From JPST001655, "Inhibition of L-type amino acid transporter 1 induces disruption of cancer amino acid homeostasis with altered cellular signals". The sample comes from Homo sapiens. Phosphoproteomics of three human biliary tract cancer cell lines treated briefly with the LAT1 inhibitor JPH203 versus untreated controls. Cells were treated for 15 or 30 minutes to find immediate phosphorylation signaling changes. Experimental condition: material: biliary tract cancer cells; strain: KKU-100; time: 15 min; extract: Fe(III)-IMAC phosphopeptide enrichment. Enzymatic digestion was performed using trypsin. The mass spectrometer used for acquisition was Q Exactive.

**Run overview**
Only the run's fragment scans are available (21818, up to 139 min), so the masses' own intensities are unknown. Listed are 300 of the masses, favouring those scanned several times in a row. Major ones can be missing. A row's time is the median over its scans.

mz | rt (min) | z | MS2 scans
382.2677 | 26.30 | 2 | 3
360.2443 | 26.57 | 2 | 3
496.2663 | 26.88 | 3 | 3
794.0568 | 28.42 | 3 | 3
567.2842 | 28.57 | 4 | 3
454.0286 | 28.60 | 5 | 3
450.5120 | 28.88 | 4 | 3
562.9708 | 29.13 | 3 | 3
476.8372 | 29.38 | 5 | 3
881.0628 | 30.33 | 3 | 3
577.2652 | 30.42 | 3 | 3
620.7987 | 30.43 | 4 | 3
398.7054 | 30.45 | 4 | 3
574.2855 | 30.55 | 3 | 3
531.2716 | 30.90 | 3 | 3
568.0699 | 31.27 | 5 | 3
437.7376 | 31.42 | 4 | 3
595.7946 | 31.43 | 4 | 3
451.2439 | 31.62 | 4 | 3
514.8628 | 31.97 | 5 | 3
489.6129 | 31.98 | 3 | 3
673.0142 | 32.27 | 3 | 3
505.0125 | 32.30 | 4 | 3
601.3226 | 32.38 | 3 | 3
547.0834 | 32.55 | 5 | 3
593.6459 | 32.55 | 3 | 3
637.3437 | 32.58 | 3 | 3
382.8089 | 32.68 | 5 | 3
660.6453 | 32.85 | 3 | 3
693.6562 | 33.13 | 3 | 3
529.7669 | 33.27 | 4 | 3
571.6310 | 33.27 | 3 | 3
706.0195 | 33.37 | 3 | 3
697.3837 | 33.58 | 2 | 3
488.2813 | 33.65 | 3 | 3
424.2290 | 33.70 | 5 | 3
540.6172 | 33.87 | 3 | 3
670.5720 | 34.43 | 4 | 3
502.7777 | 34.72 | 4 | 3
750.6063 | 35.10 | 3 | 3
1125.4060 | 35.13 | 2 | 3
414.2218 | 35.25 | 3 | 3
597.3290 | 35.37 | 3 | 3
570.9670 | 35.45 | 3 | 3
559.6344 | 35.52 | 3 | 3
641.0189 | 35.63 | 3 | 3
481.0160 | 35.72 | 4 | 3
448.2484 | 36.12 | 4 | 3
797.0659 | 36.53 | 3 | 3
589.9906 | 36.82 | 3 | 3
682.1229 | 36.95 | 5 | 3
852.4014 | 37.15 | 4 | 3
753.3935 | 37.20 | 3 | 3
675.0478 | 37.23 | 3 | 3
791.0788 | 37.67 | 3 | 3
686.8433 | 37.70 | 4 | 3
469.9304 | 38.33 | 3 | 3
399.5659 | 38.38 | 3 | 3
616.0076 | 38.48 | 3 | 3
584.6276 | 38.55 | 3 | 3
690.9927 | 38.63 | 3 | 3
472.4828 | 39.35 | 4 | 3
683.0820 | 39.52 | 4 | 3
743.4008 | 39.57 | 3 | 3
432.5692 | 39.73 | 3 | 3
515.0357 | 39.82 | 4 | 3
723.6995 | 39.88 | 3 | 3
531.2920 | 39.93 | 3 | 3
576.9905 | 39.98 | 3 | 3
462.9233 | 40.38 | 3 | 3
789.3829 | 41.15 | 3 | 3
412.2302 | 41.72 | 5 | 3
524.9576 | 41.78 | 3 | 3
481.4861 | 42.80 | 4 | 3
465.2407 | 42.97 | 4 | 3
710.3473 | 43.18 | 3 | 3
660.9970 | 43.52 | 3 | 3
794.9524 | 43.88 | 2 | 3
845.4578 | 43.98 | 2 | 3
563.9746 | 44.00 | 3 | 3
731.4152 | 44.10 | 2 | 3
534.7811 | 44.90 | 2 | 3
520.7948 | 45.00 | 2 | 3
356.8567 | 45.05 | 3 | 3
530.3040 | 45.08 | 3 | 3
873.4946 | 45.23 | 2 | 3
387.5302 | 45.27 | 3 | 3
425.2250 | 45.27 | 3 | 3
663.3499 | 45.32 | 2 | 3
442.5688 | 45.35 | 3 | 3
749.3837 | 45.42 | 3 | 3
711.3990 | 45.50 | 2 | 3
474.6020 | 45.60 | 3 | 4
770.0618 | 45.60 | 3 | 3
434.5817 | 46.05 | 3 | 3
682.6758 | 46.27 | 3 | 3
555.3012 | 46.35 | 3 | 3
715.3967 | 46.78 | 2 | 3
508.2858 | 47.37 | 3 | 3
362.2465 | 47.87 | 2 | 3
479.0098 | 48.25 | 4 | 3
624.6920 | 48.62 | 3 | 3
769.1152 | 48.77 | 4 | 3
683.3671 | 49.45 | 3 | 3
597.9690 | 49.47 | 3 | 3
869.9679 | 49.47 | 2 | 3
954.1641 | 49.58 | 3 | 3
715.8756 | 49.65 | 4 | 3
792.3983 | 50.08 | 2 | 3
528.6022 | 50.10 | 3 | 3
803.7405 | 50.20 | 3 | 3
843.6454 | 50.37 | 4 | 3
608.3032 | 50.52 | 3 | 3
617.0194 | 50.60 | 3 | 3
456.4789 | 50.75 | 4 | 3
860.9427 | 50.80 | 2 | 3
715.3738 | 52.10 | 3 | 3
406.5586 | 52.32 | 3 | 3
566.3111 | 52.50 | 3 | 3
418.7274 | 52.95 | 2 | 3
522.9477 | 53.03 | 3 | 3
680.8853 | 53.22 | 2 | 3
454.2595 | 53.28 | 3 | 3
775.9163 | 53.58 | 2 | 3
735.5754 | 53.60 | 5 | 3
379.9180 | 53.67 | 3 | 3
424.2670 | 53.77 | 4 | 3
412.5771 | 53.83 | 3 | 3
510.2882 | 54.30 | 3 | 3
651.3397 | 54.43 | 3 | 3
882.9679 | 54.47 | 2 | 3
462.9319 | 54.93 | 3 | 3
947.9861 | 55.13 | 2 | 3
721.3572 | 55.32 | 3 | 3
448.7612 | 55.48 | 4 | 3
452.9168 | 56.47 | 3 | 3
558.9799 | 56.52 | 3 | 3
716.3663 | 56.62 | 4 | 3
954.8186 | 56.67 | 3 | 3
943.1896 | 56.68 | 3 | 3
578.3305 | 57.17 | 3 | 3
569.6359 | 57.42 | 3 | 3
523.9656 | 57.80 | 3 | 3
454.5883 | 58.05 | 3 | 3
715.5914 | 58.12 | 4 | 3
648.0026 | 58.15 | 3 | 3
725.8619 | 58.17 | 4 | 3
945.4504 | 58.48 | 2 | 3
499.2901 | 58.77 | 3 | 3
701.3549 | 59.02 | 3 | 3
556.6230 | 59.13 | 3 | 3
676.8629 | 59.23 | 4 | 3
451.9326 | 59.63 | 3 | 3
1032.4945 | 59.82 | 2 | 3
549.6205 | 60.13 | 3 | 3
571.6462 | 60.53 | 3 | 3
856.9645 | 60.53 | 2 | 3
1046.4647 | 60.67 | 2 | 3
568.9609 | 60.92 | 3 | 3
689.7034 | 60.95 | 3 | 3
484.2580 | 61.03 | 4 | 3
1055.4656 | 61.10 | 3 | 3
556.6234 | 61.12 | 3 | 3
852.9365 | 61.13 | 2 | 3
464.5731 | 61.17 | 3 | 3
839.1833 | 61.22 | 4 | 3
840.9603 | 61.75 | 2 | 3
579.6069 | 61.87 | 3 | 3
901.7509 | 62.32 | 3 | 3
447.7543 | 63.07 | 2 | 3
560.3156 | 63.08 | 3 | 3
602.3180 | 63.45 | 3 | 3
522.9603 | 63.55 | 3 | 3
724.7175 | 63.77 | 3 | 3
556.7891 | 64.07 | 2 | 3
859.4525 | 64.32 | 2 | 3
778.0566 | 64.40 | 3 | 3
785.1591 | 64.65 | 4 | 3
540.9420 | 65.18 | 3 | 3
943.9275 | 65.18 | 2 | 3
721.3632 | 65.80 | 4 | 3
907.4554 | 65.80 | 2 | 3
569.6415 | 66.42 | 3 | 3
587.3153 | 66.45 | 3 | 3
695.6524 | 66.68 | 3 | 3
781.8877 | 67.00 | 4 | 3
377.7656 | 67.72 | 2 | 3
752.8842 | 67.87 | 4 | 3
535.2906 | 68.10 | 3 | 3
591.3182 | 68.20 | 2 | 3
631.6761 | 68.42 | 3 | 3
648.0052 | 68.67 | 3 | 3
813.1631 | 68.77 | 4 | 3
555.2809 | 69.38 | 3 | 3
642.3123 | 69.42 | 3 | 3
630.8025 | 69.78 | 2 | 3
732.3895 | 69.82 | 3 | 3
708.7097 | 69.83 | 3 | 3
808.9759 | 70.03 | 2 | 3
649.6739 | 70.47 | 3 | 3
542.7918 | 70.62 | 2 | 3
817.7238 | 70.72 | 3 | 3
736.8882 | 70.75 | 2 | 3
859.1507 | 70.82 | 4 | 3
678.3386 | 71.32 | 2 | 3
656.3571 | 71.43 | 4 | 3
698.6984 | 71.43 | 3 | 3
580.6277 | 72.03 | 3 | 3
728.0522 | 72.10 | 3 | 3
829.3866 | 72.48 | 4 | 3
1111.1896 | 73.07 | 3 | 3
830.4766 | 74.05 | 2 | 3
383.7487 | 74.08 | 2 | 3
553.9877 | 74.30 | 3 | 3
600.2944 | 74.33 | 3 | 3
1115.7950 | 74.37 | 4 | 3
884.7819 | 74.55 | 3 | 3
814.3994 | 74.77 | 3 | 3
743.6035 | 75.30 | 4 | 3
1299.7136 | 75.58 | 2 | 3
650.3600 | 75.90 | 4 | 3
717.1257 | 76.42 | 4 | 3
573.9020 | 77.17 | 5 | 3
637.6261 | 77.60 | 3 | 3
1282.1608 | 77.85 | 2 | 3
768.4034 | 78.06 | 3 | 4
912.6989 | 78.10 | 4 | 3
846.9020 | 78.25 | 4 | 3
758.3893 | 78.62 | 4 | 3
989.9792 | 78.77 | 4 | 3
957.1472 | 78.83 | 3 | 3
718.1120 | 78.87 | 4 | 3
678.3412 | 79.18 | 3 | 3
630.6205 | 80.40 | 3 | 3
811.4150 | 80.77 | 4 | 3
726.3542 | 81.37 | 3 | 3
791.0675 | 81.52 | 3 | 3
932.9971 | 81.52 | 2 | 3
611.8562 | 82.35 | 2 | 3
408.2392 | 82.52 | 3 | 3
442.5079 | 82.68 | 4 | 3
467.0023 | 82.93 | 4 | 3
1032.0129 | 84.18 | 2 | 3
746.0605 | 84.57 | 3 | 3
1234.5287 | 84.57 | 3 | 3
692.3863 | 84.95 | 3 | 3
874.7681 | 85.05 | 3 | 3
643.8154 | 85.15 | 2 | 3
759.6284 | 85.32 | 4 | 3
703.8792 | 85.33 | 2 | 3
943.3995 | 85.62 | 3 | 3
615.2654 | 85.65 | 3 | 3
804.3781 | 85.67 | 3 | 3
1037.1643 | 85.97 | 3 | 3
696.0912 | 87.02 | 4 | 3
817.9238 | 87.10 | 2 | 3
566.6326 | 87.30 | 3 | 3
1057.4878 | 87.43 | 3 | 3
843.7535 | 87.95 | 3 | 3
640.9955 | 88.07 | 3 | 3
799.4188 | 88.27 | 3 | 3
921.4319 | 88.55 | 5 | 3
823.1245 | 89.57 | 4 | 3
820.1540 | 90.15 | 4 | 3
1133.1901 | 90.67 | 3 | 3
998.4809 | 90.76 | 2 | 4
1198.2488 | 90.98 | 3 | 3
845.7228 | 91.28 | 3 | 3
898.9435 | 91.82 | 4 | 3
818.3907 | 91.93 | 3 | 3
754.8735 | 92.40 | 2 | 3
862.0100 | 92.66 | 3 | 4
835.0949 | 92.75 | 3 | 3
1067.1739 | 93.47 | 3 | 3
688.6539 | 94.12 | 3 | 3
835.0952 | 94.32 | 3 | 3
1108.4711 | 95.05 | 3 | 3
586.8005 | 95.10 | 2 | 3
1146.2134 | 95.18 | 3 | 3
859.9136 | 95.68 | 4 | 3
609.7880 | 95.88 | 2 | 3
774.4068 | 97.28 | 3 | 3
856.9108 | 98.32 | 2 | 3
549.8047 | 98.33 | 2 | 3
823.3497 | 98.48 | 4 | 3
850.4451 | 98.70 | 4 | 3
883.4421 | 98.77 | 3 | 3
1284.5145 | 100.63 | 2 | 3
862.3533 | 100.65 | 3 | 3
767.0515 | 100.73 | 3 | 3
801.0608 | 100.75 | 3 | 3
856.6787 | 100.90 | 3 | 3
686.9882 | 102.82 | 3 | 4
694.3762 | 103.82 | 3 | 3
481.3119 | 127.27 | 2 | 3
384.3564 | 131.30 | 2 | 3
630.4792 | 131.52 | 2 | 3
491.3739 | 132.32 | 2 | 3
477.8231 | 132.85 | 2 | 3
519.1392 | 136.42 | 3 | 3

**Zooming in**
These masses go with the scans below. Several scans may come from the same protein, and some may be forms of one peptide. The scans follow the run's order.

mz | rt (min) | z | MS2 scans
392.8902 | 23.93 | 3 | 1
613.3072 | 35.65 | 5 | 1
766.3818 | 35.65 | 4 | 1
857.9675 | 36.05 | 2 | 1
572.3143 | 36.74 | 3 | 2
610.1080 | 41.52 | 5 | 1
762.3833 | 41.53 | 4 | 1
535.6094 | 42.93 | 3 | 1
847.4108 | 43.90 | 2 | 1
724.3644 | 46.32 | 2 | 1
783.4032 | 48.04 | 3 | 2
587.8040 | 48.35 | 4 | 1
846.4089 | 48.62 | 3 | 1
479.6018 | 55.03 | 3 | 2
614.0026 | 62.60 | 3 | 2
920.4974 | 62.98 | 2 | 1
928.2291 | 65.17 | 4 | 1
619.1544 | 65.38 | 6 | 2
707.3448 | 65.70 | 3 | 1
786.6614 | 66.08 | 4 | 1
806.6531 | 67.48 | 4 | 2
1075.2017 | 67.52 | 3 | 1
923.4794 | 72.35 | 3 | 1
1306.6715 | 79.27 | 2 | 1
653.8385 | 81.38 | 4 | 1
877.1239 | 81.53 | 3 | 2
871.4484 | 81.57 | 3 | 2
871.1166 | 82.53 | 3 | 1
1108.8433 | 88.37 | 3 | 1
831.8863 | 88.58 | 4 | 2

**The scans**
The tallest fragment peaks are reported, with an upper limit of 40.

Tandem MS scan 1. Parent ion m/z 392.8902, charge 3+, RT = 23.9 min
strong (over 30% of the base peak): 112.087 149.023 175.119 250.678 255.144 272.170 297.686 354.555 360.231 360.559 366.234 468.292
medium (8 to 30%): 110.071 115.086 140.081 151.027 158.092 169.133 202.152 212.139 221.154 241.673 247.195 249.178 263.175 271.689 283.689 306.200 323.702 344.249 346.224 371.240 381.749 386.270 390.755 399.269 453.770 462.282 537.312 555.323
Candidate: [TMT6plex]-RRS[Phospho]PVPR
Match probability: 0.99
Other possibilities: none found
Explained peaks: 112.087 Imm-R-NH3 | 158.092 y1-NH3 | 175.119 y1 | 255.144 y2-NH3 | 263.175 b2-NH3^2+ | 271.689 b2^2+ | 272.170 y2 | 306.200 b3-H3PO4^2+ | 360.231 prec-H3PO4^3+ | 371.240 y3 | 386.270 b1 | 468.292 y4 | 537.312 y5-H3PO4

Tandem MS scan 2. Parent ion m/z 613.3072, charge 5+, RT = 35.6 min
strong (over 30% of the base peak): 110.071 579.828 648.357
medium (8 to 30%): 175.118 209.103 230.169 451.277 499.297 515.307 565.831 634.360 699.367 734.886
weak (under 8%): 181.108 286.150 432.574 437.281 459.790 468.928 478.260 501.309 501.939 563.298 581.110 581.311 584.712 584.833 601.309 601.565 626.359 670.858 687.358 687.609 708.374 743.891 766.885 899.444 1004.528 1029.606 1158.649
Candidate: [TMT6plex]-AK[TMT6plex]NEQEHHAGGDS[Phospho]QK[TMT6plex]DIM[Oxidation]QR
Match probability: 0.90
Other possibilities: none found
Explained peaks: 110.071 Imm-H | 175.118 y1 | 181.108 int. HA-CO | 209.103 int. HA | 230.169 cleaved tag | 286.150 y2-NH3 | 432.574 b7^3+ | 451.277 b4^2+ | 478.260 b8^3+ | 499.297 y4-CH4SO | 501.939 b9^3+ | 515.307 b5^2+ | 563.298 y4 | 579.828 b6^2+ | 648.357 b7^2+ | 708.374 b8-NH3^2+ | 743.891 b9-NH3^2+ | 766.885 y12-H3PO4^2+ | 1029.606 b5 | 1158.649 b6

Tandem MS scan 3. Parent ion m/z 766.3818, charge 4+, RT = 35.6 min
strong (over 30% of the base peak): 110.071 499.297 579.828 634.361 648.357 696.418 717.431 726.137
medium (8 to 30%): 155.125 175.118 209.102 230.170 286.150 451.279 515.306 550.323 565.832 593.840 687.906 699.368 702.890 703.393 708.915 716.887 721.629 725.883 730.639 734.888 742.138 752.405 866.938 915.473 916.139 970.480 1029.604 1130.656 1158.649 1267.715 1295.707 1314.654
Same neutral mass as scan 2, in a different charge state and at about the same time. Shared peaks include that scan's b4^2+, b5, b5^2+, b6, b6^2+, b7^2+ and y1.
Candidate: [TMT6plex]-AK[TMT6plex]NEQEHHAGGDS[Phospho]QK[TMT6plex]DIM[Oxidation]QR
Match probability: 0.90
Other possibilities: none found
Explained peaks: 110.071 Imm-H | 175.118 y1 | 230.170 cleaved tag | 286.150 y2-NH3 | 451.279 b4^2+ | 499.297 y4-CH4SO | 515.306 b5^2+ | 579.828 b6^2+ | 648.357 b7^2+ | 716.887 b8^2+ | 752.405 b9^2+ | 866.938 b12^2+ | 1029.604 b5 | 1130.656 a6 | 1158.649 b6 | 1267.715 a7 | 1295.707 b7

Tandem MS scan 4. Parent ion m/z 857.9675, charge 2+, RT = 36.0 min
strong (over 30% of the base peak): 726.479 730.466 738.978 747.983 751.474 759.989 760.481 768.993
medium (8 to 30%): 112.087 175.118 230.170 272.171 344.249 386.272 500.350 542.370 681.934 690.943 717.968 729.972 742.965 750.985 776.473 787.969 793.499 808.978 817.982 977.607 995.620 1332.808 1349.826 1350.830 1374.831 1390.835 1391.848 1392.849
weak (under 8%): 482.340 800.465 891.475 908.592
Candidate: [TMT6plex]-RRS[Phospho]LS[Phospho]PK[TMT6plex]PR
Match probability: 0.90
Other possibilities: none found
Explained peaks: 112.087 Imm-R-NH3 | 175.118 y1 | 230.170 cleaved tag | 272.171 y2 | 386.272 b1 | 542.370 b2 | 726.479 y4 | 808.978 prec-H3PO4^2+ | 891.475 b5-H3PO4 | 908.592 y6-H3PO4

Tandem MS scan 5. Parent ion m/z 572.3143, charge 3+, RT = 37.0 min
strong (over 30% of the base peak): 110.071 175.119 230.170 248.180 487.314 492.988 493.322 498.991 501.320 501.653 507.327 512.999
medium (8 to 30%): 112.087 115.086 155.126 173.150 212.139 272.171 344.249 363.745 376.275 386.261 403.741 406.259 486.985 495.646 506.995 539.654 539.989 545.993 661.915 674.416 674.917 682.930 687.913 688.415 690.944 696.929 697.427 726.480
The same neutral mass as scan 4, at another charge. Recurring here: that scan's y1, y2 and y4.
Candidate: [TMT6plex]-RRS[Phospho]LS[Phospho]PK[TMT6plex]PR
Match probability: 0.90
Other possibilities: none found
Explained peaks: 112.087 Imm-R-NH3 | 175.119 y1 | 230.170 cleaved tag | 272.171 y2 | 363.745 y4^2+ | 539.654 prec-H3PO4^3+ | 539.989 prec-H3PO4^3+ isotope | 726.480 y4

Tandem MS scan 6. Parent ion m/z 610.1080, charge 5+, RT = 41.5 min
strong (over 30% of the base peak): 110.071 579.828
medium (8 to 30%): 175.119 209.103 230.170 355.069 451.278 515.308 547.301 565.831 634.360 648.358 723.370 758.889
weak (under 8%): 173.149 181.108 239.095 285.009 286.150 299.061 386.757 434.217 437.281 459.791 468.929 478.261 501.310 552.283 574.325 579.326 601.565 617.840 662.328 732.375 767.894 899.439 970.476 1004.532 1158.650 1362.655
Relative to scan 3, the neutral mass is about 15.99 Da lighter. The peaks in common include scan 3's b4^2+, b5^2+, b6, b6^2+, b7^2+ and y1.
Candidate: [TMT6plex]-AK[TMT6plex]NEQEHHAGGDS[Phospho]QK[TMT6plex]DIMQR
Match probability: 0.99
Other possibilities: none found
Explained peaks: 110.071 Imm-H | 175.119 y1 | 181.108 int. HA-CO | 209.103 int. HA | 230.170 cleaved tag | 286.150 y2-NH3 | 386.757 b3^2+ | 434.217 y3 | 451.278 b4^2+ | 478.261 b8^3+ | 515.308 b5^2+ | 547.301 y4 | 574.325 y7^2+ | 579.828 b6^2+ | 648.358 b7^2+ | 662.328 y5 | 723.370 y11-H3PO4^2+ | 758.889 y12-H3PO4^2+ | 1158.650 b6

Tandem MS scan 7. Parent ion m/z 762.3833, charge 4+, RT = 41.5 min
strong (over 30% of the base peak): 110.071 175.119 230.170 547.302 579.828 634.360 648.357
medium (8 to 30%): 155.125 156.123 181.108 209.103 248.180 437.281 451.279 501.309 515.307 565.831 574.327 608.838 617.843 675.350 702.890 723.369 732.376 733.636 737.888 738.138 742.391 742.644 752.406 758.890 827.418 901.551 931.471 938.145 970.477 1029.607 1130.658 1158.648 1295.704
Same neutral mass as scan 6, in a different charge state and at about the same time. The peaks in common include that scan's b4^2+, b5^2+, b6, b6^2+, b7^2+, y1, y4 and y7^2+.
Candidate: [TMT6plex]-AK[TMT6plex]NEQEHHAGGDS[Phospho]QK[TMT6plex]DIMQR
Match probability: 0.99
Other possibilities: none found
Explained peaks: 110.071 Imm-H | 175.119 y1 | 181.108 int. HA-CO | 209.103 int. HA | 230.170 cleaved tag | 451.279 b4^2+ | 515.307 b5^2+ | 547.302 y4 | 574.327 y7^2+ | 579.828 b6^2+ | 608.838 y8-H3PO4^2+ | 648.357 b7^2+ | 723.369 y11-H3PO4^2+ | 737.888 prec-H3PO4^4+ | 738.138 prec-H3PO4^4+ isotope | 752.406 b9^2+ | 758.890 y12-H3PO4^2+ | 827.418 y13-H3PO4^2+ | 901.551 b4 | 1029.607 b5 | 1130.658 a6 | 1158.648 b6 | 1295.704 b7

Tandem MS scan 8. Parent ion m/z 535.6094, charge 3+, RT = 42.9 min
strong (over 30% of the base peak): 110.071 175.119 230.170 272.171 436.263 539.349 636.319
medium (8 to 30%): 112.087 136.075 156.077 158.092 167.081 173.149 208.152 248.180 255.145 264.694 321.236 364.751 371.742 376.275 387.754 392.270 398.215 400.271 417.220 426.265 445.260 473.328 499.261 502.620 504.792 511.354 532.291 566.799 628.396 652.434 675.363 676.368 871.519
Candidate: [TMT6plex]-RGLLSN[Deamidated]HT[Phospho]GSPR
Match probability: 0.90
Other possibilities: none found
Explained peaks: 110.071 Imm-H | 112.087 Imm-R-NH3 | 158.092 y1-NH3 | 175.119 y1 | 230.170 cleaved tag | 255.145 y2-NH3 | 272.171 y2 | 398.215 y4-H2O | 426.265 b2-NH3 | 436.263 b6^2+ | 499.261 y5-H3PO4 | 504.792 b7^2+ | 539.349 b3-NH3 | 636.319 y6-H3PO4 | 652.434 b4-NH3 | 871.519 b6

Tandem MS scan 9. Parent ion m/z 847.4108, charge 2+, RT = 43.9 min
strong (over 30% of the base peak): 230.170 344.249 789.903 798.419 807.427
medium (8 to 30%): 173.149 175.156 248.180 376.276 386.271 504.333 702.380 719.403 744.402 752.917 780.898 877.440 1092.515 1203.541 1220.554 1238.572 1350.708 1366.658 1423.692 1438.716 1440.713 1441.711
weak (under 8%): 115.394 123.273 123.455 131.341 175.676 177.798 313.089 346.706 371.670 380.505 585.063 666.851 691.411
Candidate: [TMT6plex]-RGFEGSC[Carbamidomethyl]S[Phospho]QK[TMT6plex]
Match probability: 0.65
Other possibilities: [TMT6plex]-RGFEGS[Phospho]C[Carbamidomethyl]SQK[TMT6plex] (0.25)
The site of the modification is ambiguous.
Explained peaks (best match): 230.170 cleaved tag | 376.276 y1 | 386.271 b1 | 504.333 y2 | 691.411 a4 | 702.380 b4-NH3 | 719.403 b4 | 798.419 prec-H3PO4^2+ | 877.440 y6-H3PO4 | 1092.515 b8-H3PO4 | 1220.554 b9-H3PO4

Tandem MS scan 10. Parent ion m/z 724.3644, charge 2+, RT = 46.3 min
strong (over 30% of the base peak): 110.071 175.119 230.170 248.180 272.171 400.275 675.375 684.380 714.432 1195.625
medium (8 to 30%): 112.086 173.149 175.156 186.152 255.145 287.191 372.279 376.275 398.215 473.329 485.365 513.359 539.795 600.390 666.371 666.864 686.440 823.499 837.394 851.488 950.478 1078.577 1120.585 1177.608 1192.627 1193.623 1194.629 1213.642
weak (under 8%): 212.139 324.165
Relative to scan 8, the neutral mass is about 157.09 Da lighter. Recurring here: that scan's y1 and y2. Moved by the same mass: scan 8's b6 to 714.432 (b5 here).
Candidate: [TMT6plex]-GLLSNHTGS[Phospho]PR
Match probability: 0.98
Other possibilities: none found
Explained peaks: 110.071 Imm-H | 112.086 Imm-R-NH3 | 175.119 y1 | 230.170 cleaved tag | 255.145 y2-NH3 | 272.171 y2 | 287.191 b1 | 372.279 a2 | 398.215 y4-H3PO4 | 400.275 b2 | 485.365 a3 | 513.359 b3 | 539.795 b9-H3PO4^2+ | 600.390 b4 | 675.375 prec-H3PO4^2+ | 686.440 a5 | 714.432 b5 | 823.499 a6 | 837.394 y8-H3PO4 | 851.488 b6 | 950.478 y9-H3PO4 | 1078.577 b9-H3PO4

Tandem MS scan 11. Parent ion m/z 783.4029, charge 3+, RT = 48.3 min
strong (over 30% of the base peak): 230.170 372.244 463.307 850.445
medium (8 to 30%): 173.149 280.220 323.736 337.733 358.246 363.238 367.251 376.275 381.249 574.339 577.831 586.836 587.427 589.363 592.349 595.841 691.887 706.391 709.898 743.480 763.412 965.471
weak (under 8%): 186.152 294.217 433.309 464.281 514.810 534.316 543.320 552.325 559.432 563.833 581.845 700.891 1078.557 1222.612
Candidate: [TMT6plex]-K[TMT6plex]SS[Phospho]PSTGSLDSGNESK[TMT6plex]
Match probability: 0.90
Other possibilities: none found
Explained peaks: 230.170 cleaved tag | 294.217 b1^2+ | 337.733 b2^2+ | 372.244 b3-H3PO4^2+ | 376.275 y1 | 463.307 y2 | 464.281 b5-H3PO4^2+ | 514.810 b6-H3PO4^2+ | 543.320 b7-H3PO4^2+ | 559.432 a1 | 574.339 y3-H2O | 586.836 b8-H3PO4^2+ | 587.427 b1 | 592.349 y3 | 700.891 b10-H3PO4^2+ | 706.391 y4 | 743.480 b3-H3PO4 | 763.412 y5 | 850.445 y6 | 965.471 y7 | 1078.557 y8 | 1222.612 y10

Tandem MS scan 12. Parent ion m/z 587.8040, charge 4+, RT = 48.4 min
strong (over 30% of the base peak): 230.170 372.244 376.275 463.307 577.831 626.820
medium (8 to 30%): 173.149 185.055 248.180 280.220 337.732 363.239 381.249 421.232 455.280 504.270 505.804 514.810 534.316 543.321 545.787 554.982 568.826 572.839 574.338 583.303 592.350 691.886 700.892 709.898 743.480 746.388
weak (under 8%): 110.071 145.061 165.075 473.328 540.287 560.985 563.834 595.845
The same neutral mass as scan 11, at another charge and at about the same time. The peaks in common include that scan's b2^2+, y1, y2 and y3.
Candidate: [TMT6plex]-K[TMT6plex]SS[Phospho]PSTGSLDSGNESK[TMT6plex]
Match probability: 0.90
Other possibilities: [TMT6plex]-K[TMT6plex]S[Phospho]SPSTGSLDSGNESK[TMT6plex] (0.05)
The site of the modification is ambiguous.
Explained peaks (best match): 145.061 int. GS | 230.170 cleaved tag | 337.732 b2^2+ | 372.244 b3-H3PO4^2+ | 376.275 y1 | 421.232 b3^2+ | 463.307 y2 | 504.270 b5-H2O^2+ | 514.810 b6-H3PO4^2+ | 543.321 b7-H3PO4^2+ | 574.338 y3-H2O | 583.303 y9^2+ | 592.350 y3 | 626.820 b8-H2O^2+ | 700.892 b10-H3PO4^2+ | 743.480 b3-H3PO4 | 746.388 y5-NH3

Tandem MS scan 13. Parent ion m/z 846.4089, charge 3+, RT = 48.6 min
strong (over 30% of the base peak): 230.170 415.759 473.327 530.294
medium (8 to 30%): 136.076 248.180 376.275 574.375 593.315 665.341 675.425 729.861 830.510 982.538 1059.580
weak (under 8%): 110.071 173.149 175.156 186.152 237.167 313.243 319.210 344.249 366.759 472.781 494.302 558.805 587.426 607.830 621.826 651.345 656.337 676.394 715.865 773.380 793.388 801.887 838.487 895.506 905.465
Candidate: [TMT6plex]-GK[TMT6plex]ADDMSDDQGTSVQS[Phospho]K[TMT6plex] with an M+1 precursor
Match probability: 0.30
Other possibilities: [TMT6plex]-GK[TMT6plex]ADDMSDDQGTS[Phospho]VQSK[TMT6plex] with an M+1 precursor (0.05)
The site of the modification is ambiguous.
Explained peaks (best match): 230.170 cleaved tag | 376.275 y1 | 415.759 b4^2+ | 830.510 b4

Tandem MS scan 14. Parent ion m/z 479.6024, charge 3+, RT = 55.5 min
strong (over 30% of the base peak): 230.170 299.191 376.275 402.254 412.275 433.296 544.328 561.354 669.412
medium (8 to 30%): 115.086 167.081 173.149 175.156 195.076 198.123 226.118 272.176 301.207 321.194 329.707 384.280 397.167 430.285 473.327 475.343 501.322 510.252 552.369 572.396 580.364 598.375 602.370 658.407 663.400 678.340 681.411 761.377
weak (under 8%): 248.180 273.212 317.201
Candidate: [TMT6plex]-S[Phospho]LPATPQGK[TMT6plex]
Match probability: 0.98
Other possibilities: none found
Explained peaks: 198.123 int. PQ-CO | 226.118 int. PQ | 230.170 cleaved tag | 321.194 y4-NH3^2+ | 329.707 y4^2+ | 376.275 y1 | 397.167 b1 | 412.275 b2-H3PO4 | 433.296 y2 | 510.252 b2 | 544.328 y3-NH3 | 561.354 y3 | 580.364 b4-H3PO4 | 658.407 y4 | 678.340 b4 | 681.411 b5-H3PO4 | 761.377 b5-H2O

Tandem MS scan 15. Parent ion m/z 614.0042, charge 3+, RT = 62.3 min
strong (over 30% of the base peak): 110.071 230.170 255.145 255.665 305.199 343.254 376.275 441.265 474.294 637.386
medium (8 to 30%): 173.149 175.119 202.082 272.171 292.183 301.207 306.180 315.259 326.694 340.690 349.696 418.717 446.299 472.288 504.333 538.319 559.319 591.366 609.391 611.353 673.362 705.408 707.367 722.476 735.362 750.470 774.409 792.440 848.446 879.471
Candidate: [TMT6plex]-AAS[Phospho]PVLLSSNSQK[TMT6plex]
Match probability: 0.99
Other possibilities: none found
Explained peaks: 230.170 cleaved tag | 301.207 b1 | 376.275 y1 | 441.265 b3-H3PO4 | 504.333 y2 | 538.319 b4-H3PO4 | 591.366 y3 | 637.386 b5-H3PO4 | 705.408 y4 | 707.367 a5 | 735.362 b5 | 750.470 b6-H3PO4 | 792.440 y5 | 848.446 b6 | 879.471 y6

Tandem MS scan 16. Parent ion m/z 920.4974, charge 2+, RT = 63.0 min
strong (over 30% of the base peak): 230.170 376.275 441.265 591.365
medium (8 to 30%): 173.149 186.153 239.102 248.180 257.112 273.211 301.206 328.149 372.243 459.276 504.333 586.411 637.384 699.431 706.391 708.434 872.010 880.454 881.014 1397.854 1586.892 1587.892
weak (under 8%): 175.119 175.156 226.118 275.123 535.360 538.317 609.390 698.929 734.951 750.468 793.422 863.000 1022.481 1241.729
Same neutral mass as scan 15, in a different charge state. Shared peaks include that scan's b1, y1, y2 and y3.
Candidate: [TMT6plex]-AAS[Phospho]PVLLSSNSQK[TMT6plex]
Match probability: 0.90
Other possibilities: none found
Explained peaks: 230.170 cleaved tag | 273.211 a1 | 301.206 b1 | 372.243 b2 | 376.275 y1 | 441.265 b3-H3PO4 | 504.333 y2 | 538.317 b4-H3PO4 | 591.365 y3 | 637.384 b5-H3PO4 | 750.468 b6-H3PO4

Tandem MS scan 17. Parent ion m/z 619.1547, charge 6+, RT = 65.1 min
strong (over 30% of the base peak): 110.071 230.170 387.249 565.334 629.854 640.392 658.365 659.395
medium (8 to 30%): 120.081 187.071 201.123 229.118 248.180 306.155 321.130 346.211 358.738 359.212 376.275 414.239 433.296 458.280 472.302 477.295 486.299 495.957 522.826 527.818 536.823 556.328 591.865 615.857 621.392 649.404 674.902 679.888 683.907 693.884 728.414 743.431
Candidate: [TMT6plex]-EK[TMT6plex]GPTTGEGALDLS[Phospho]DVHSPPK[TMT6plex]S[Phospho]PEGK[TMT6plex]
Match probability: 0.60
Other possibilities: [TMT6plex]-EK[TMT6plex]GPTTGEGALDLSDVHS[Phospho]PPK[TMT6plex]S[Phospho]PEGK[TMT6plex] (0.35)
The site of the modification is ambiguous.
Explained peaks (best match): 110.071 Imm-H | 187.071 int. GE | 201.123 int. LD-CO | 229.118 int. LD | 230.170 cleaved tag | 358.738 b2^2+ | 359.212 b1 | 376.275 y1 | 387.249 b3^2+ | 433.296 y2 | 477.295 b5-H2O^2+ | 486.299 b5^2+ | 527.818 b6-H2O^2+ | 536.823 b6^2+ | 556.328 b7-H2O^2+ | 565.334 b7^2+ | 591.865 y7-H3PO4^2+ | 629.854 b8^2+ | 640.392 y8-H3PO4^2+ | 658.365 b9^2+ | 659.395 y4 | 683.907 y9-H3PO4^2+ | 693.884 b10^2+ | 728.414 y5-H3PO4

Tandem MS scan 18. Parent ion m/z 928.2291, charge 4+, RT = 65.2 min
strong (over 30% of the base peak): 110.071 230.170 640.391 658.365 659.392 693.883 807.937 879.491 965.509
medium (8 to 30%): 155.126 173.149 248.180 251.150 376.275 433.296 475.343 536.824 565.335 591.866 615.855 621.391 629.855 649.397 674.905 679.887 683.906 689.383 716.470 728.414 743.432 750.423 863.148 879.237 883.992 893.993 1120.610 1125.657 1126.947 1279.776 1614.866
Candidate: [TMT6plex]-EK[TMT6plex]GPTTGEGALDLSDVHS[Phospho]PPK[TMT6plex]S[Phospho]PEGK[TMT6plex]
Match probability: 0.85
Other possibilities: [TMT6plex]-EK[TMT6plex]GPTTGEGALDLS[Phospho]DVHSPPK[TMT6plex]S[Phospho]PEGK[TMT6plex] (0.15)
The site of the modification is ambiguous.
Explained peaks (best match): 110.071 Imm-H | 230.170 cleaved tag | 376.275 y1 | 433.296 y2 | 536.824 b6^2+ | 565.335 b7^2+ | 591.866 y7-H3PO4^2+ | 629.855 b8^2+ | 640.391 y8-H3PO4^2+ | 658.365 b9^2+ | 659.392 y4 | 689.383 y8^2+ | 693.883 b10^2+ | 716.470 b2 | 728.414 y5-H3PO4 | 750.423 b11^2+ | 807.937 b12^2+ | 965.509 b15^2+ | 1279.776 y8-H3PO4 | 1614.866 b12

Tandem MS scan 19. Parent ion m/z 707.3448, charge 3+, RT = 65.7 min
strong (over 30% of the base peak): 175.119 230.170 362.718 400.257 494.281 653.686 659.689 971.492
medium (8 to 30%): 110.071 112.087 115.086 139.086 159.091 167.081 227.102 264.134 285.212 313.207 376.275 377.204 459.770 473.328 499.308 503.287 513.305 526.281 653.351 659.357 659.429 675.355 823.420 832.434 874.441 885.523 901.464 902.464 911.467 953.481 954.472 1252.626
Candidate: [TMT6plex]-M[Oxidation]PS[Phospho]ARPPSPPLSSWER
Match probability: 0.70
Other possibilities: [TMT6plex]-M[Oxidation]PSARPPS[Phospho]PPLSSWER (0.20)
The site of the modification is ambiguous.
Explained peaks (best match): 112.087 Imm-R-NH3 | 159.091 Imm-W | 175.119 y1 | 230.170 cleaved tag | 377.204 b1 | 526.281 b8-H3PO4^2+ | 823.420 y15-H3PO4^2+ | 874.441 y7 | 953.481 y8-H2O | 954.472 y8-NH3 | 971.492 y8 | 1252.626 y11

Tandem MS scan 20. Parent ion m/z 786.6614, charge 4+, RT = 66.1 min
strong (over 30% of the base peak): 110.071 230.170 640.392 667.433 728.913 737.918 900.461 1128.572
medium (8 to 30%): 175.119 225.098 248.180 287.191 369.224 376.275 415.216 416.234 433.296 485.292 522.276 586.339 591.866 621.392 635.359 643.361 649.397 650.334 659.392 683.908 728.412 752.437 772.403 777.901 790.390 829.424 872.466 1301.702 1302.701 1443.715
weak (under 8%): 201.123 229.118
Relative to scan 18, this peptide measures about 566.27 Da lighter. Shared peaks include that scan's y1, y2 and y4.
Candidate: [TMT6plex]-GPTTGEGALDLSDVHSPPK[TMT6plex]S[Phospho]PEGK[TMT6plex]
Match probability: 0.98
Other possibilities: none found
Explained peaks: 110.071 Imm-H | 201.123 int. LS | 225.098 int. HS | 229.118 int. LD | 230.170 cleaved tag | 287.191 b1 | 376.275 y1 | 415.216 int. LSDV | 433.296 y2 | 485.292 b3 | 586.339 b4 | 591.866 y7-H3PO4^2+ | 640.392 y8-H3PO4^2+ | 643.361 b5 | 659.392 y4 | 683.908 y9-H3PO4^2+ | 728.412 y5-H3PO4 | 752.437 y10-H3PO4^2+ | 772.403 b6 | 829.424 b7 | 872.466 a8 | 900.461 b8 | 1128.572 b10 | 1443.715 b13

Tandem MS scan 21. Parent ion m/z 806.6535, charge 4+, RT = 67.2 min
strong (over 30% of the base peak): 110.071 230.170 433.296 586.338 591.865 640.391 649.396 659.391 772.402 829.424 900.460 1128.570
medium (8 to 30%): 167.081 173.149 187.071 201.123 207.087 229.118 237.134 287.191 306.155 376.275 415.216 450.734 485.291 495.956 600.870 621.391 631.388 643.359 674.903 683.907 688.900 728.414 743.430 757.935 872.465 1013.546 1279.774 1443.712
Relative to scan 20, this peptide measures about 79.97 Da heavier. Shared peaks include scan 20's b6, b7, b8, b10, b13, y1, y2 and y4.
Candidate: [TMT6plex]-GPTTGEGALDLSDVHS[Phospho]PPK[TMT6plex]S[Phospho]PEGK[TMT6plex]
Match probability: 0.65
Other possibilities: [TMT6plex]-GPTTGEGALDLS[Phospho]DVHSPPK[TMT6plex]S[Phospho]PEGK[TMT6plex] (0.30)
The site of the modification is ambiguous.
Explained peaks (best match): 110.071 Imm-H | 187.071 int. GE | 201.123 int. LS | 229.118 int. LD | 230.170 cleaved tag | 237.134 int. VH | 287.191 b1 | 376.275 y1 | 415.216 int. LSDV | 433.296 y2 | 485.291 b3 | 586.338 b4 | 591.865 y7-H3PO4^2+ | 640.391 y8-H3PO4^2+ | 643.359 b5 | 659.391 y4 | 728.414 y5-H3PO4 | 772.402 b6 | 829.424 b7 | 872.465 a8 | 900.460 b8 | 1013.546 b9 | 1128.570 b10 | 1279.774 y8-H3PO4 | 1443.712 b13

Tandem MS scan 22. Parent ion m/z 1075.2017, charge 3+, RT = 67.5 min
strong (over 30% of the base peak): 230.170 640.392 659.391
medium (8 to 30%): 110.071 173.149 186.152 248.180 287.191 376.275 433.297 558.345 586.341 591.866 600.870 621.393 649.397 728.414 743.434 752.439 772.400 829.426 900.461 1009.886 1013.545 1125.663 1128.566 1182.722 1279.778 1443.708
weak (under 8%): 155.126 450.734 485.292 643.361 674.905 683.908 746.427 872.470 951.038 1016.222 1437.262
Candidate: [TMT6plex]-GPTTGEGALDLS[Phospho]DVHSPPK[TMT6plex]S[Phospho]PEGK[TMT6plex]
Match probability: 0.50
Other possibilities: [TMT6plex]-GPTTGEGALDLSDVHS[Phospho]PPK[TMT6plex]S[Phospho]PEGK[TMT6plex] (0.45)
The site of the modification is ambiguous.
Explained peaks (best match): 110.071 Imm-H | 230.170 cleaved tag | 287.191 b1 | 376.275 y1 | 433.297 y2 | 485.292 b3 | 558.345 a4 | 586.341 b4 | 591.866 y7-H3PO4^2+ | 640.392 y8-H3PO4^2+ | 643.361 b5 | 659.391 y4 | 683.908 y9-H3PO4^2+ | 728.414 y5-H3PO4 | 752.439 y10-H3PO4^2+ | 772.400 b6 | 829.426 b7 | 872.470 a8 | 900.461 b8 | 1013.545 b9 | 1128.566 b10 | 1182.722 y7-H3PO4 | 1279.778 y8-H3PO4

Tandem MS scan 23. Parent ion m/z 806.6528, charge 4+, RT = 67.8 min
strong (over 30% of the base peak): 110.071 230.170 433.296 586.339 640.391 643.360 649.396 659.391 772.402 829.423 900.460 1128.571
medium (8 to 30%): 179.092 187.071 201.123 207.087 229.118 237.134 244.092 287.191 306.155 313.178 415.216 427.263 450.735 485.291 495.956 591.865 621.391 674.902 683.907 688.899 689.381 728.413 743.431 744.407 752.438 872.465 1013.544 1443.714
Against scan 20, this peptide measures about 79.97 Da heavier. Shared peaks include scan 20's b4, b5, b6, b7, b8, b10, y2 and y4.
Candidate: [TMT6plex]-GPTTGEGALDLS[Phospho]DVHSPPK[TMT6plex]S[Phospho]PEGK[TMT6plex]
Match probability: 0.80
Other possibilities: [TMT6plex]-GPTTGEGALDLSDVHS[Phospho]PPK[TMT6plex]S[Phospho]PEGK[TMT6plex] (0.20)
The site of the modification is ambiguous.
Explained peaks (best match): 110.071 Imm-H | 187.071 int. GE | 201.123 int. LD-CO | 229.118 int. LD | 230.170 cleaved tag | 237.134 int. VH | 244.092 int. GEG | 287.191 b1 | 433.296 y2 | 485.291 b3 | 586.339 b4 | 591.865 y7-H3PO4^2+ | 640.391 y8-H3PO4^2+ | 643.360 b5 | 659.391 y4 | 683.907 y9-H3PO4^2+ | 689.381 y8^2+ | 728.413 y5-H3PO4 | 744.407 a6 | 752.438 y10-H3PO4^2+ | 772.402 b6 | 829.423 b7 | 872.465 a8 | 900.460 b8 | 1013.544 b9 | 1128.571 b10

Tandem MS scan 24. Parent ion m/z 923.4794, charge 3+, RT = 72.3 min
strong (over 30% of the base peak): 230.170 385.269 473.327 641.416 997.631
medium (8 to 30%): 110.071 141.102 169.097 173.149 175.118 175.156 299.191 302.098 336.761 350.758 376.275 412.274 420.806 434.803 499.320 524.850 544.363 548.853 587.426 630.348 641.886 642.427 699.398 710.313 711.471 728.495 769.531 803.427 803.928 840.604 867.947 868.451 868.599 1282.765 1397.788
Candidate: [TMT6plex]-S[Phospho]LMSVSGAETVNGEVPATPVK[TMT6plex]R with an M+1 precursor
Match probability: 0.75
Other possibilities: [TMT6plex]-SLMSVSGAET[Phospho]VN[Deamidated]GEVPATPVK[TMT6plex]R (0.10)
Explained peaks (best match): 175.118 y1 | 230.170 cleaved tag | 412.274 b2-H3PO4 | 499.320 y7^2+ | 548.853 y8^2+ | 630.348 b4-H3PO4 | 641.886 y10^2+ | 710.313 b4-H2O | 711.471 y4-NH3 | 728.495 y4 | 997.631 y7 | 1282.765 y10

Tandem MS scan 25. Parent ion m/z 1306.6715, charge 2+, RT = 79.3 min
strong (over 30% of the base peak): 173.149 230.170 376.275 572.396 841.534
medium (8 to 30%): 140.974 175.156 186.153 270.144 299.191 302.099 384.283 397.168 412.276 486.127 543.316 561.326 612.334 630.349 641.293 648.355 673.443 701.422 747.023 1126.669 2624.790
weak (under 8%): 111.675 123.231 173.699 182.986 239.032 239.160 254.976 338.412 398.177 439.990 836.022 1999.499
Candidate: [TMT6plex]-S[Phospho]LMSVSGAETVN[Deamidated]GEVPATPVK[TMT6plex]
Match probability: 0.70
Other possibilities: [TMT6plex]-S[Phospho]LMSVSGAETVNGEVPATPVK[TMT6plex] with an M+1 precursor (0.20)
The 1 Da shift has two readings: isotope or deamidation.
Explained peaks (best match): 230.170 cleaved tag | 270.144 int. PAT | 302.099 int. N[Deamidated]GE | 376.275 y1 | 397.168 b1 | 412.276 b2-H3PO4 | 543.316 b3-H3PO4 | 572.396 y3 | 630.349 b4-H3PO4 | 641.293 b3 | 673.443 y4 | 841.534 y6 | 1126.669 y9

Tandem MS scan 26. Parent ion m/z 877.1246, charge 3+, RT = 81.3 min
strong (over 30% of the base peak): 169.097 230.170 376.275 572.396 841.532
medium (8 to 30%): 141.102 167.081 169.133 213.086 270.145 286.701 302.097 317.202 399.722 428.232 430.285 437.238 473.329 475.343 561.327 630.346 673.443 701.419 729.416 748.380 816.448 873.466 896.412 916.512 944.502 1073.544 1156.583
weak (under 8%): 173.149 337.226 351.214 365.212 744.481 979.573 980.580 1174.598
Candidate: [TMT6plex]-SLMS[Phospho]VSGAETVNGEVP[Oxidation]ATPVK[TMT6plex] with an M+2 precursor
Match probability: 0.98
Other possibilities: none found
Explained peaks: 230.170 cleaved tag | 270.145 int. ATP | 286.701 y3^2+ | 317.202 b1 | 337.226 y4^2+ | 376.275 y1 | 430.285 b2 | 475.343 y2 | 561.327 b3 | 572.396 y3 | 630.346 b4-H3PO4 | 673.443 y4 | 729.416 b5-H3PO4 | 744.481 y5 | 816.448 b6-H3PO4 | 873.466 b7-H3PO4 | 896.412 b6-H2O | 944.502 b8-H3PO4 | 1073.544 b9-H3PO4 | 1174.598 b10-H3PO4

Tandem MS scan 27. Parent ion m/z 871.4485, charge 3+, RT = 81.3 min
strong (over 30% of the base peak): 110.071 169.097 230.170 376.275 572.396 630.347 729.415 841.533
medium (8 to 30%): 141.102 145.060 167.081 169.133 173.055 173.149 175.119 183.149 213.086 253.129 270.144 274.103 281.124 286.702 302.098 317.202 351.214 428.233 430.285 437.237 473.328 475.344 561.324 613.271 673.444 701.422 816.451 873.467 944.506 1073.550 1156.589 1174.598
Candidate: [TMT6plex]-SLMS[Phospho]VSGAETVN[Deamidated]GEVPATPVK[TMT6plex]
Match probability: 0.70
Other possibilities: [TMT6plex]-SLMS[Phospho]VSGAETVNGEVPATPVK[TMT6plex] with an M+1 precursor (0.20)
The 1 Da shift has two readings: isotope or deamidation.
Explained peaks (best match): 141.102 int. PA-CO | 145.060 int. SG | 169.097 int. PA | 173.055 int. N[Deamidated]G | 230.170 cleaved tag | 270.144 int. PAT | 286.702 y3^2+ | 302.098 int. N[Deamidated]GE | 317.202 b1 | 376.275 y1 | 430.285 b2 | 475.344 y2 | 561.324 b3 | 572.396 y3 | 630.347 b4-H3PO4 | 673.444 y4 | 729.415 b5-H3PO4 | 816.451 b6-H3PO4 | 841.533 y6 | 873.467 b7-H3PO4 | 944.506 b8-H3PO4 | 1073.550 b9-H3PO4 | 1174.598 b10-H3PO4

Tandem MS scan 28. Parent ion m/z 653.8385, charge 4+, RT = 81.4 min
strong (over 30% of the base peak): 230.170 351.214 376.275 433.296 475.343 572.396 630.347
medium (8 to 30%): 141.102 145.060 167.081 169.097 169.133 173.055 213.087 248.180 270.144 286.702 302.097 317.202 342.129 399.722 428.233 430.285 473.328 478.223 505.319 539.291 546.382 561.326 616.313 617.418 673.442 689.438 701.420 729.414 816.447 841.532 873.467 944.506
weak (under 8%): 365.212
Candidate: [TMT6plex]-SLMS[Phospho]VSGAETVNGEVPATPVK[TMT6plex] with an M+1 precursor
Match probability: 0.85
Other possibilities: [TMT6plex]-SLMSVS[Phospho]GAETVN[Deamidated]GEVPATPVK[TMT6plex] (0.10)
Explained peaks (best match): 141.102 int. PA-CO | 145.060 int. SG | 169.097 int. PA | 230.170 cleaved tag | 270.144 int. PAT | 286.702 y3^2+ | 317.202 b1 | 376.275 y1 | 430.285 b2 | 475.343 y2 | 561.326 b3 | 572.396 y3 | 630.347 b4-H3PO4 | 673.442 y4 | 729.414 b5-H3PO4 | 816.447 b6-H3PO4 | 841.532 y6 | 873.467 b7-H3PO4 | 944.506 b8-H3PO4

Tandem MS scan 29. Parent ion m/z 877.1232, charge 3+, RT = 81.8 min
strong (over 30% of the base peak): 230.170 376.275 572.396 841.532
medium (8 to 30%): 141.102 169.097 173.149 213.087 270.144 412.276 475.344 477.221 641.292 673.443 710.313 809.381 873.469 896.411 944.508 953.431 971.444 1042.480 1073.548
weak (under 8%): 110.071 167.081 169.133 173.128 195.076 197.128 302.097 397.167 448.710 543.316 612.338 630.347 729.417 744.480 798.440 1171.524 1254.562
Candidate: [TMT6plex]-S[Phospho]LMSVSGAETVNGEVP[Oxidation]ATPVK[TMT6plex] with an M+2 precursor
Match probability: 0.99
Other possibilities: none found
Explained peaks: 169.133 int. PV-CO | 197.128 int. PV | 230.170 cleaved tag | 270.144 int. ATP | 376.275 y1 | 397.167 b1 | 412.276 b2-H3PO4 | 475.344 y2 | 572.396 y3 | 630.347 b4-H3PO4 | 641.292 b3 | 673.443 y4 | 710.313 b4-H2O | 729.417 b5-H3PO4 | 744.480 y5 | 809.381 b5-H2O | 873.469 b7-H3PO4 | 896.411 b6-H2O | 944.508 b8-H3PO4 | 953.431 b7-H2O | 971.444 b7 | 1042.480 b8 | 1073.548 b9-H3PO4 | 1171.524 b9 | 1254.562 b10-H2O

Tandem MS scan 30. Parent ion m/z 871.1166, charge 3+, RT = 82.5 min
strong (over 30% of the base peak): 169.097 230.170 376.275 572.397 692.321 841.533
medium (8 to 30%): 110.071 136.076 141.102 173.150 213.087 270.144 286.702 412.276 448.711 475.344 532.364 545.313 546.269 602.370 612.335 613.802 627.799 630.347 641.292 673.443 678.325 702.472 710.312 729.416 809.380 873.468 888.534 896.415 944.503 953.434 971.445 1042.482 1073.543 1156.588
Candidate: [TMT6plex]-S[Phospho]LMSVSGAETVNGEVPATPVK[TMT6plex]
Match probability: 0.99
Other possibilities: none found
Explained peaks: 141.102 int. PA-CO | 169.097 int. PA | 230.170 cleaved tag | 270.144 int. PAT | 286.702 y3^2+ | 376.275 y1 | 412.276 b2-H3PO4 | 475.344 y2 | 572.397 y3 | 630.347 b4-H3PO4 | 641.292 b3 | 673.443 y4 | 710.312 b4-H2O | 729.416 b5-H3PO4 | 809.380 b5-H2O | 841.533 y6 | 873.468 b7-H3PO4 | 896.415 b6-H2O | 944.503 b8-H3PO4 | 953.434 b7-H2O | 971.445 b7 | 1042.482 b8 | 1073.543 b9-H3PO4

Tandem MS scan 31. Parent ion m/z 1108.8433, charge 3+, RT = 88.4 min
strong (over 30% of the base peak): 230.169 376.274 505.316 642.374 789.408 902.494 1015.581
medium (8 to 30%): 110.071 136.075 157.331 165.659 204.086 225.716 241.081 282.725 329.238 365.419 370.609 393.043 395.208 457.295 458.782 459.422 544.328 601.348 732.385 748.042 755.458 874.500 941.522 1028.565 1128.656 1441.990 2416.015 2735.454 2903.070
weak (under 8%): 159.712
Candidate: [TMT6plex]-VQSGMGLILQGYES[Phospho]GS[Phospho]EEEGEIHEK[TMT6plex]
Match probability: 0.45
Other possibilities: [TMT6plex]-VQSGMGLILQGY[Phospho]ESGS[Phospho]EEEGEIHEK[TMT6plex] (0.25); [TMT6plex]-VQSGMGLILQGY[Phospho]ES[Phospho]GSEEEGEIHEK[TMT6plex] (0.25)
The site of the modification is ambiguous.
Explained peaks (best match): 110.071 Imm-H | 136.075 Imm-Y | 230.169 cleaved tag | 329.238 b1 | 376.274 y1 | 457.295 b2 | 505.316 y2 | 544.328 b3 | 601.348 b4 | 642.374 y3 | 732.385 b5 | 755.458 y4 | 789.408 b6 | 874.500 a7 | 902.494 b7 | 941.522 y6 | 1015.581 b8 | 1128.656 b9

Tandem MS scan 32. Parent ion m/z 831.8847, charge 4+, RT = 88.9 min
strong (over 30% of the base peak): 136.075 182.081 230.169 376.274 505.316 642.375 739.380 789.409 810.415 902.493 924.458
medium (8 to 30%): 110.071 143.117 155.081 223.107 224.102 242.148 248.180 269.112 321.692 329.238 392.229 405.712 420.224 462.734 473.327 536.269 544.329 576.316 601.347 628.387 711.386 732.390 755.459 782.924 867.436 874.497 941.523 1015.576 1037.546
Candidate: [TMT6plex]-VQSGMGLILQGYES[Phospho]GS[Phospho]EEEGEIHEK[TMT6plex]
Match probability: 0.45
Other possibilities: [TMT6plex]-VQSGMGLILQGY[Phospho]ES[Phospho]GSEEEGEIHEK[TMT6plex] (0.30); [TMT6plex]-VQSGMGLILQGY[Phospho]ESGS[Phospho]EEEGEIHEK[TMT6plex] (0.25)
The site of the modification is ambiguous.
Explained peaks (best match): 110.071 Imm-H | 136.075 Imm-Y | 230.169 cleaved tag | 242.148 int. LQ | 321.692 y3^2+ | 329.238 b1 | 376.274 y1 | 505.316 y2 | 544.329 b3 | 601.347 b4 | 642.375 y3 | 732.390 b5 | 755.459 y4 | 789.409 b6 | 874.497 a7 | 902.493 b7 | 941.523 y6 | 1015.576 b8

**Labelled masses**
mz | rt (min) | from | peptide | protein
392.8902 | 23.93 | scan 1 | [TMT6plex]-RRS[Phospho]PVPR | STK35 (or a close relative)
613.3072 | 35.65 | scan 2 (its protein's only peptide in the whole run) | [TMT6plex]-AK[TMT6plex]NEQEHHAGGDS[Phospho]QK[TMT6plex]DIM[Oxidation]QR | GALNT7 (rests on one peptide)
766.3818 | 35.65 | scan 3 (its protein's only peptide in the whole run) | [TMT6plex]-AK[TMT6plex]NEQEHHAGGDS[Phospho]QK[TMT6plex]DIM[Oxidation]QR | GALNT7 (rests on one peptide)
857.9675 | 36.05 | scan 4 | [TMT6plex]-RRS[Phospho]LS[Phospho]PK[TMT6plex]PR | PRP4K
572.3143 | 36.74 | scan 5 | [TMT6plex]-RRS[Phospho]LS[Phospho]PK[TMT6plex]PR | PRP4K
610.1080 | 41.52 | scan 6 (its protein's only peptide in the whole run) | [TMT6plex]-AK[TMT6plex]NEQEHHAGGDS[Phospho]QK[TMT6plex]DIMQR | GALNT7 (rests on one peptide)
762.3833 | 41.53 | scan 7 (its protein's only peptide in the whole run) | [TMT6plex]-AK[TMT6plex]NEQEHHAGGDS[Phospho]QK[TMT6plex]DIMQR | GALNT7 (rests on one peptide)
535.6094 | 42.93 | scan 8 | [TMT6plex]-RGLLSN[Deamidated]HT[Phospho]GSPR | CHAF1A
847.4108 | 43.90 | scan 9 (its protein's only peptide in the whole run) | [TMT6plex]-RGFEGSC[Carbamidomethyl]S[Phospho]QK[TMT6plex] (site uncertain) | HTATSF1 (rests on one peptide)
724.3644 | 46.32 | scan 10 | [TMT6plex]-GLLSNHTGS[Phospho]PR | CHAF1A
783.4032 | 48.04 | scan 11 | [TMT6plex]-K[TMT6plex]SS[Phospho]PSTGSLDSGNESK[TMT6plex] | ACAP2
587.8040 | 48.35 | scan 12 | [TMT6plex]-K[TMT6plex]SS[Phospho]PSTGSLDSGNESK[TMT6plex] (site uncertain) | ACAP2
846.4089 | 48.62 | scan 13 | [TMT6plex]-GK[TMT6plex]ADDMSDDQGTSVQS[Phospho]K[TMT6plex] with an M+1 precursor (only a guess) | CHAF1A, if the peptide is right
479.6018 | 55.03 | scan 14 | [TMT6plex]-S[Phospho]LPATPQGK[TMT6plex] | CHAF1A
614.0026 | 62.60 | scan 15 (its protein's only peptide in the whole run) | [TMT6plex]-AAS[Phospho]PVLLSSNSQK[TMT6plex] | ELK3 (rests on one peptide)
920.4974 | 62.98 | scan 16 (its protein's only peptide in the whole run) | [TMT6plex]-AAS[Phospho]PVLLSSNSQK[TMT6plex] | ELK3 (rests on one peptide)
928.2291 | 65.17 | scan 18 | [TMT6plex]-EK[TMT6plex]GPTTGEGALDLSDVHS[Phospho]PPK[TMT6plex]S[Phospho]PEGK[TMT6plex] (site uncertain) | CEP43
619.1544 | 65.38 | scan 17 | [TMT6plex]-EK[TMT6plex]GPTTGEGALDLS[Phospho]DVHSPPK[TMT6plex]S[Phospho]PEGK[TMT6plex] (site uncertain) | CEP43
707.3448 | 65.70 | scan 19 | [TMT6plex]-M[Oxidation]PS[Phospho]ARPPSPPLSSWER (site uncertain) | KIF1C
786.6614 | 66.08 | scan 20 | [TMT6plex]-GPTTGEGALDLSDVHSPPK[TMT6plex]S[Phospho]PEGK[TMT6plex] | CEP43
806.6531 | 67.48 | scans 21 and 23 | [TMT6plex]-GPTTGEGALDLS[Phospho]DVHSPPK[TMT6plex]S[Phospho]PEGK[TMT6plex] (site uncertain) | CEP43
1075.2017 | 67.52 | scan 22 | [TMT6plex]-GPTTGEGALDLS[Phospho]DVHSPPK[TMT6plex]S[Phospho]PEGK[TMT6plex] (site uncertain) | CEP43
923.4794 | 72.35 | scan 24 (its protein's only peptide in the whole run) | [TMT6plex]-S[Phospho]LMSVSGAETVNGEVPATPVK[TMT6plex]R with an M+1 precursor (modification uncertain) | RELL1 (rests on one peptide)
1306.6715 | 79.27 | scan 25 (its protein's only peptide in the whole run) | [TMT6plex]-S[Phospho]LMSVSGAETVN[Deamidated]GEVPATPVK[TMT6plex] (uncertain) | RELL1 (rests on one peptide)
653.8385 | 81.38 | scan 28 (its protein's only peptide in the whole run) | [TMT6plex]-SLMS[Phospho]VSGAETVNGEVPATPVK[TMT6plex] with an M+1 precursor (modification uncertain) | RELL1 (rests on one peptide)
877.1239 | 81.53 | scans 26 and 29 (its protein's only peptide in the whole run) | [TMT6plex]-S[Phospho]LMSVSGAETVNGEVP[Oxidation]ATPVK[TMT6plex] with an M+2 precursor | RELL1 (rests on one peptide)
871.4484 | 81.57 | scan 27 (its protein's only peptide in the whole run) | [TMT6plex]-SLMS[Phospho]VSGAETVN[Deamidated]GEVPATPVK[TMT6plex] (uncertain) | RELL1 (rests on one peptide)
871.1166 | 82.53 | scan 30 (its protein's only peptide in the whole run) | [TMT6plex]-S[Phospho]LMSVSGAETVNGEVPATPVK[TMT6plex] | RELL1 (rests on one peptide)
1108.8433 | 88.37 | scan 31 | [TMT6plex]-VQSGMGLILQGYES[Phospho]GS[Phospho]EEEGEIHEK[TMT6plex] (site uncertain) | PRP4K
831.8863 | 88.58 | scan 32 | [TMT6plex]-VQSGMGLILQGYES[Phospho]GS[Phospho]EEEGEIHEK[TMT6plex] (site uncertain) | PRP4K

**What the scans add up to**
- Scans 4, 5, 31 and 32: 2 peptides of Serine/threonine-protein kinase PRP4 homolog (PRP4K, Q13523). These scans cover residues 129-153 and 352-360 of its 1007 residues.
- Scans 8, 10 and 14: 3 peptides of Chromatin assembly factor 1 subunit A (CHAF1A, Q13111). These scans cover residues 255-263 and 763-774 of its 956 residues. Scan 13 may belong here too.
- Scans 17, 18, 20, 21, 22 and 23: 2 peptides of Centrosomal protein 43 (CEP43, O95684). These scans cover residues 139-164 of its 399 residues.
- Scans 24, 25, 26, 27, 28, 29 and 30: 2 peptides of RELT-like protein 1 (RELL1, Q8IUW5). These scans cover residues 244-265 of its 271 residues.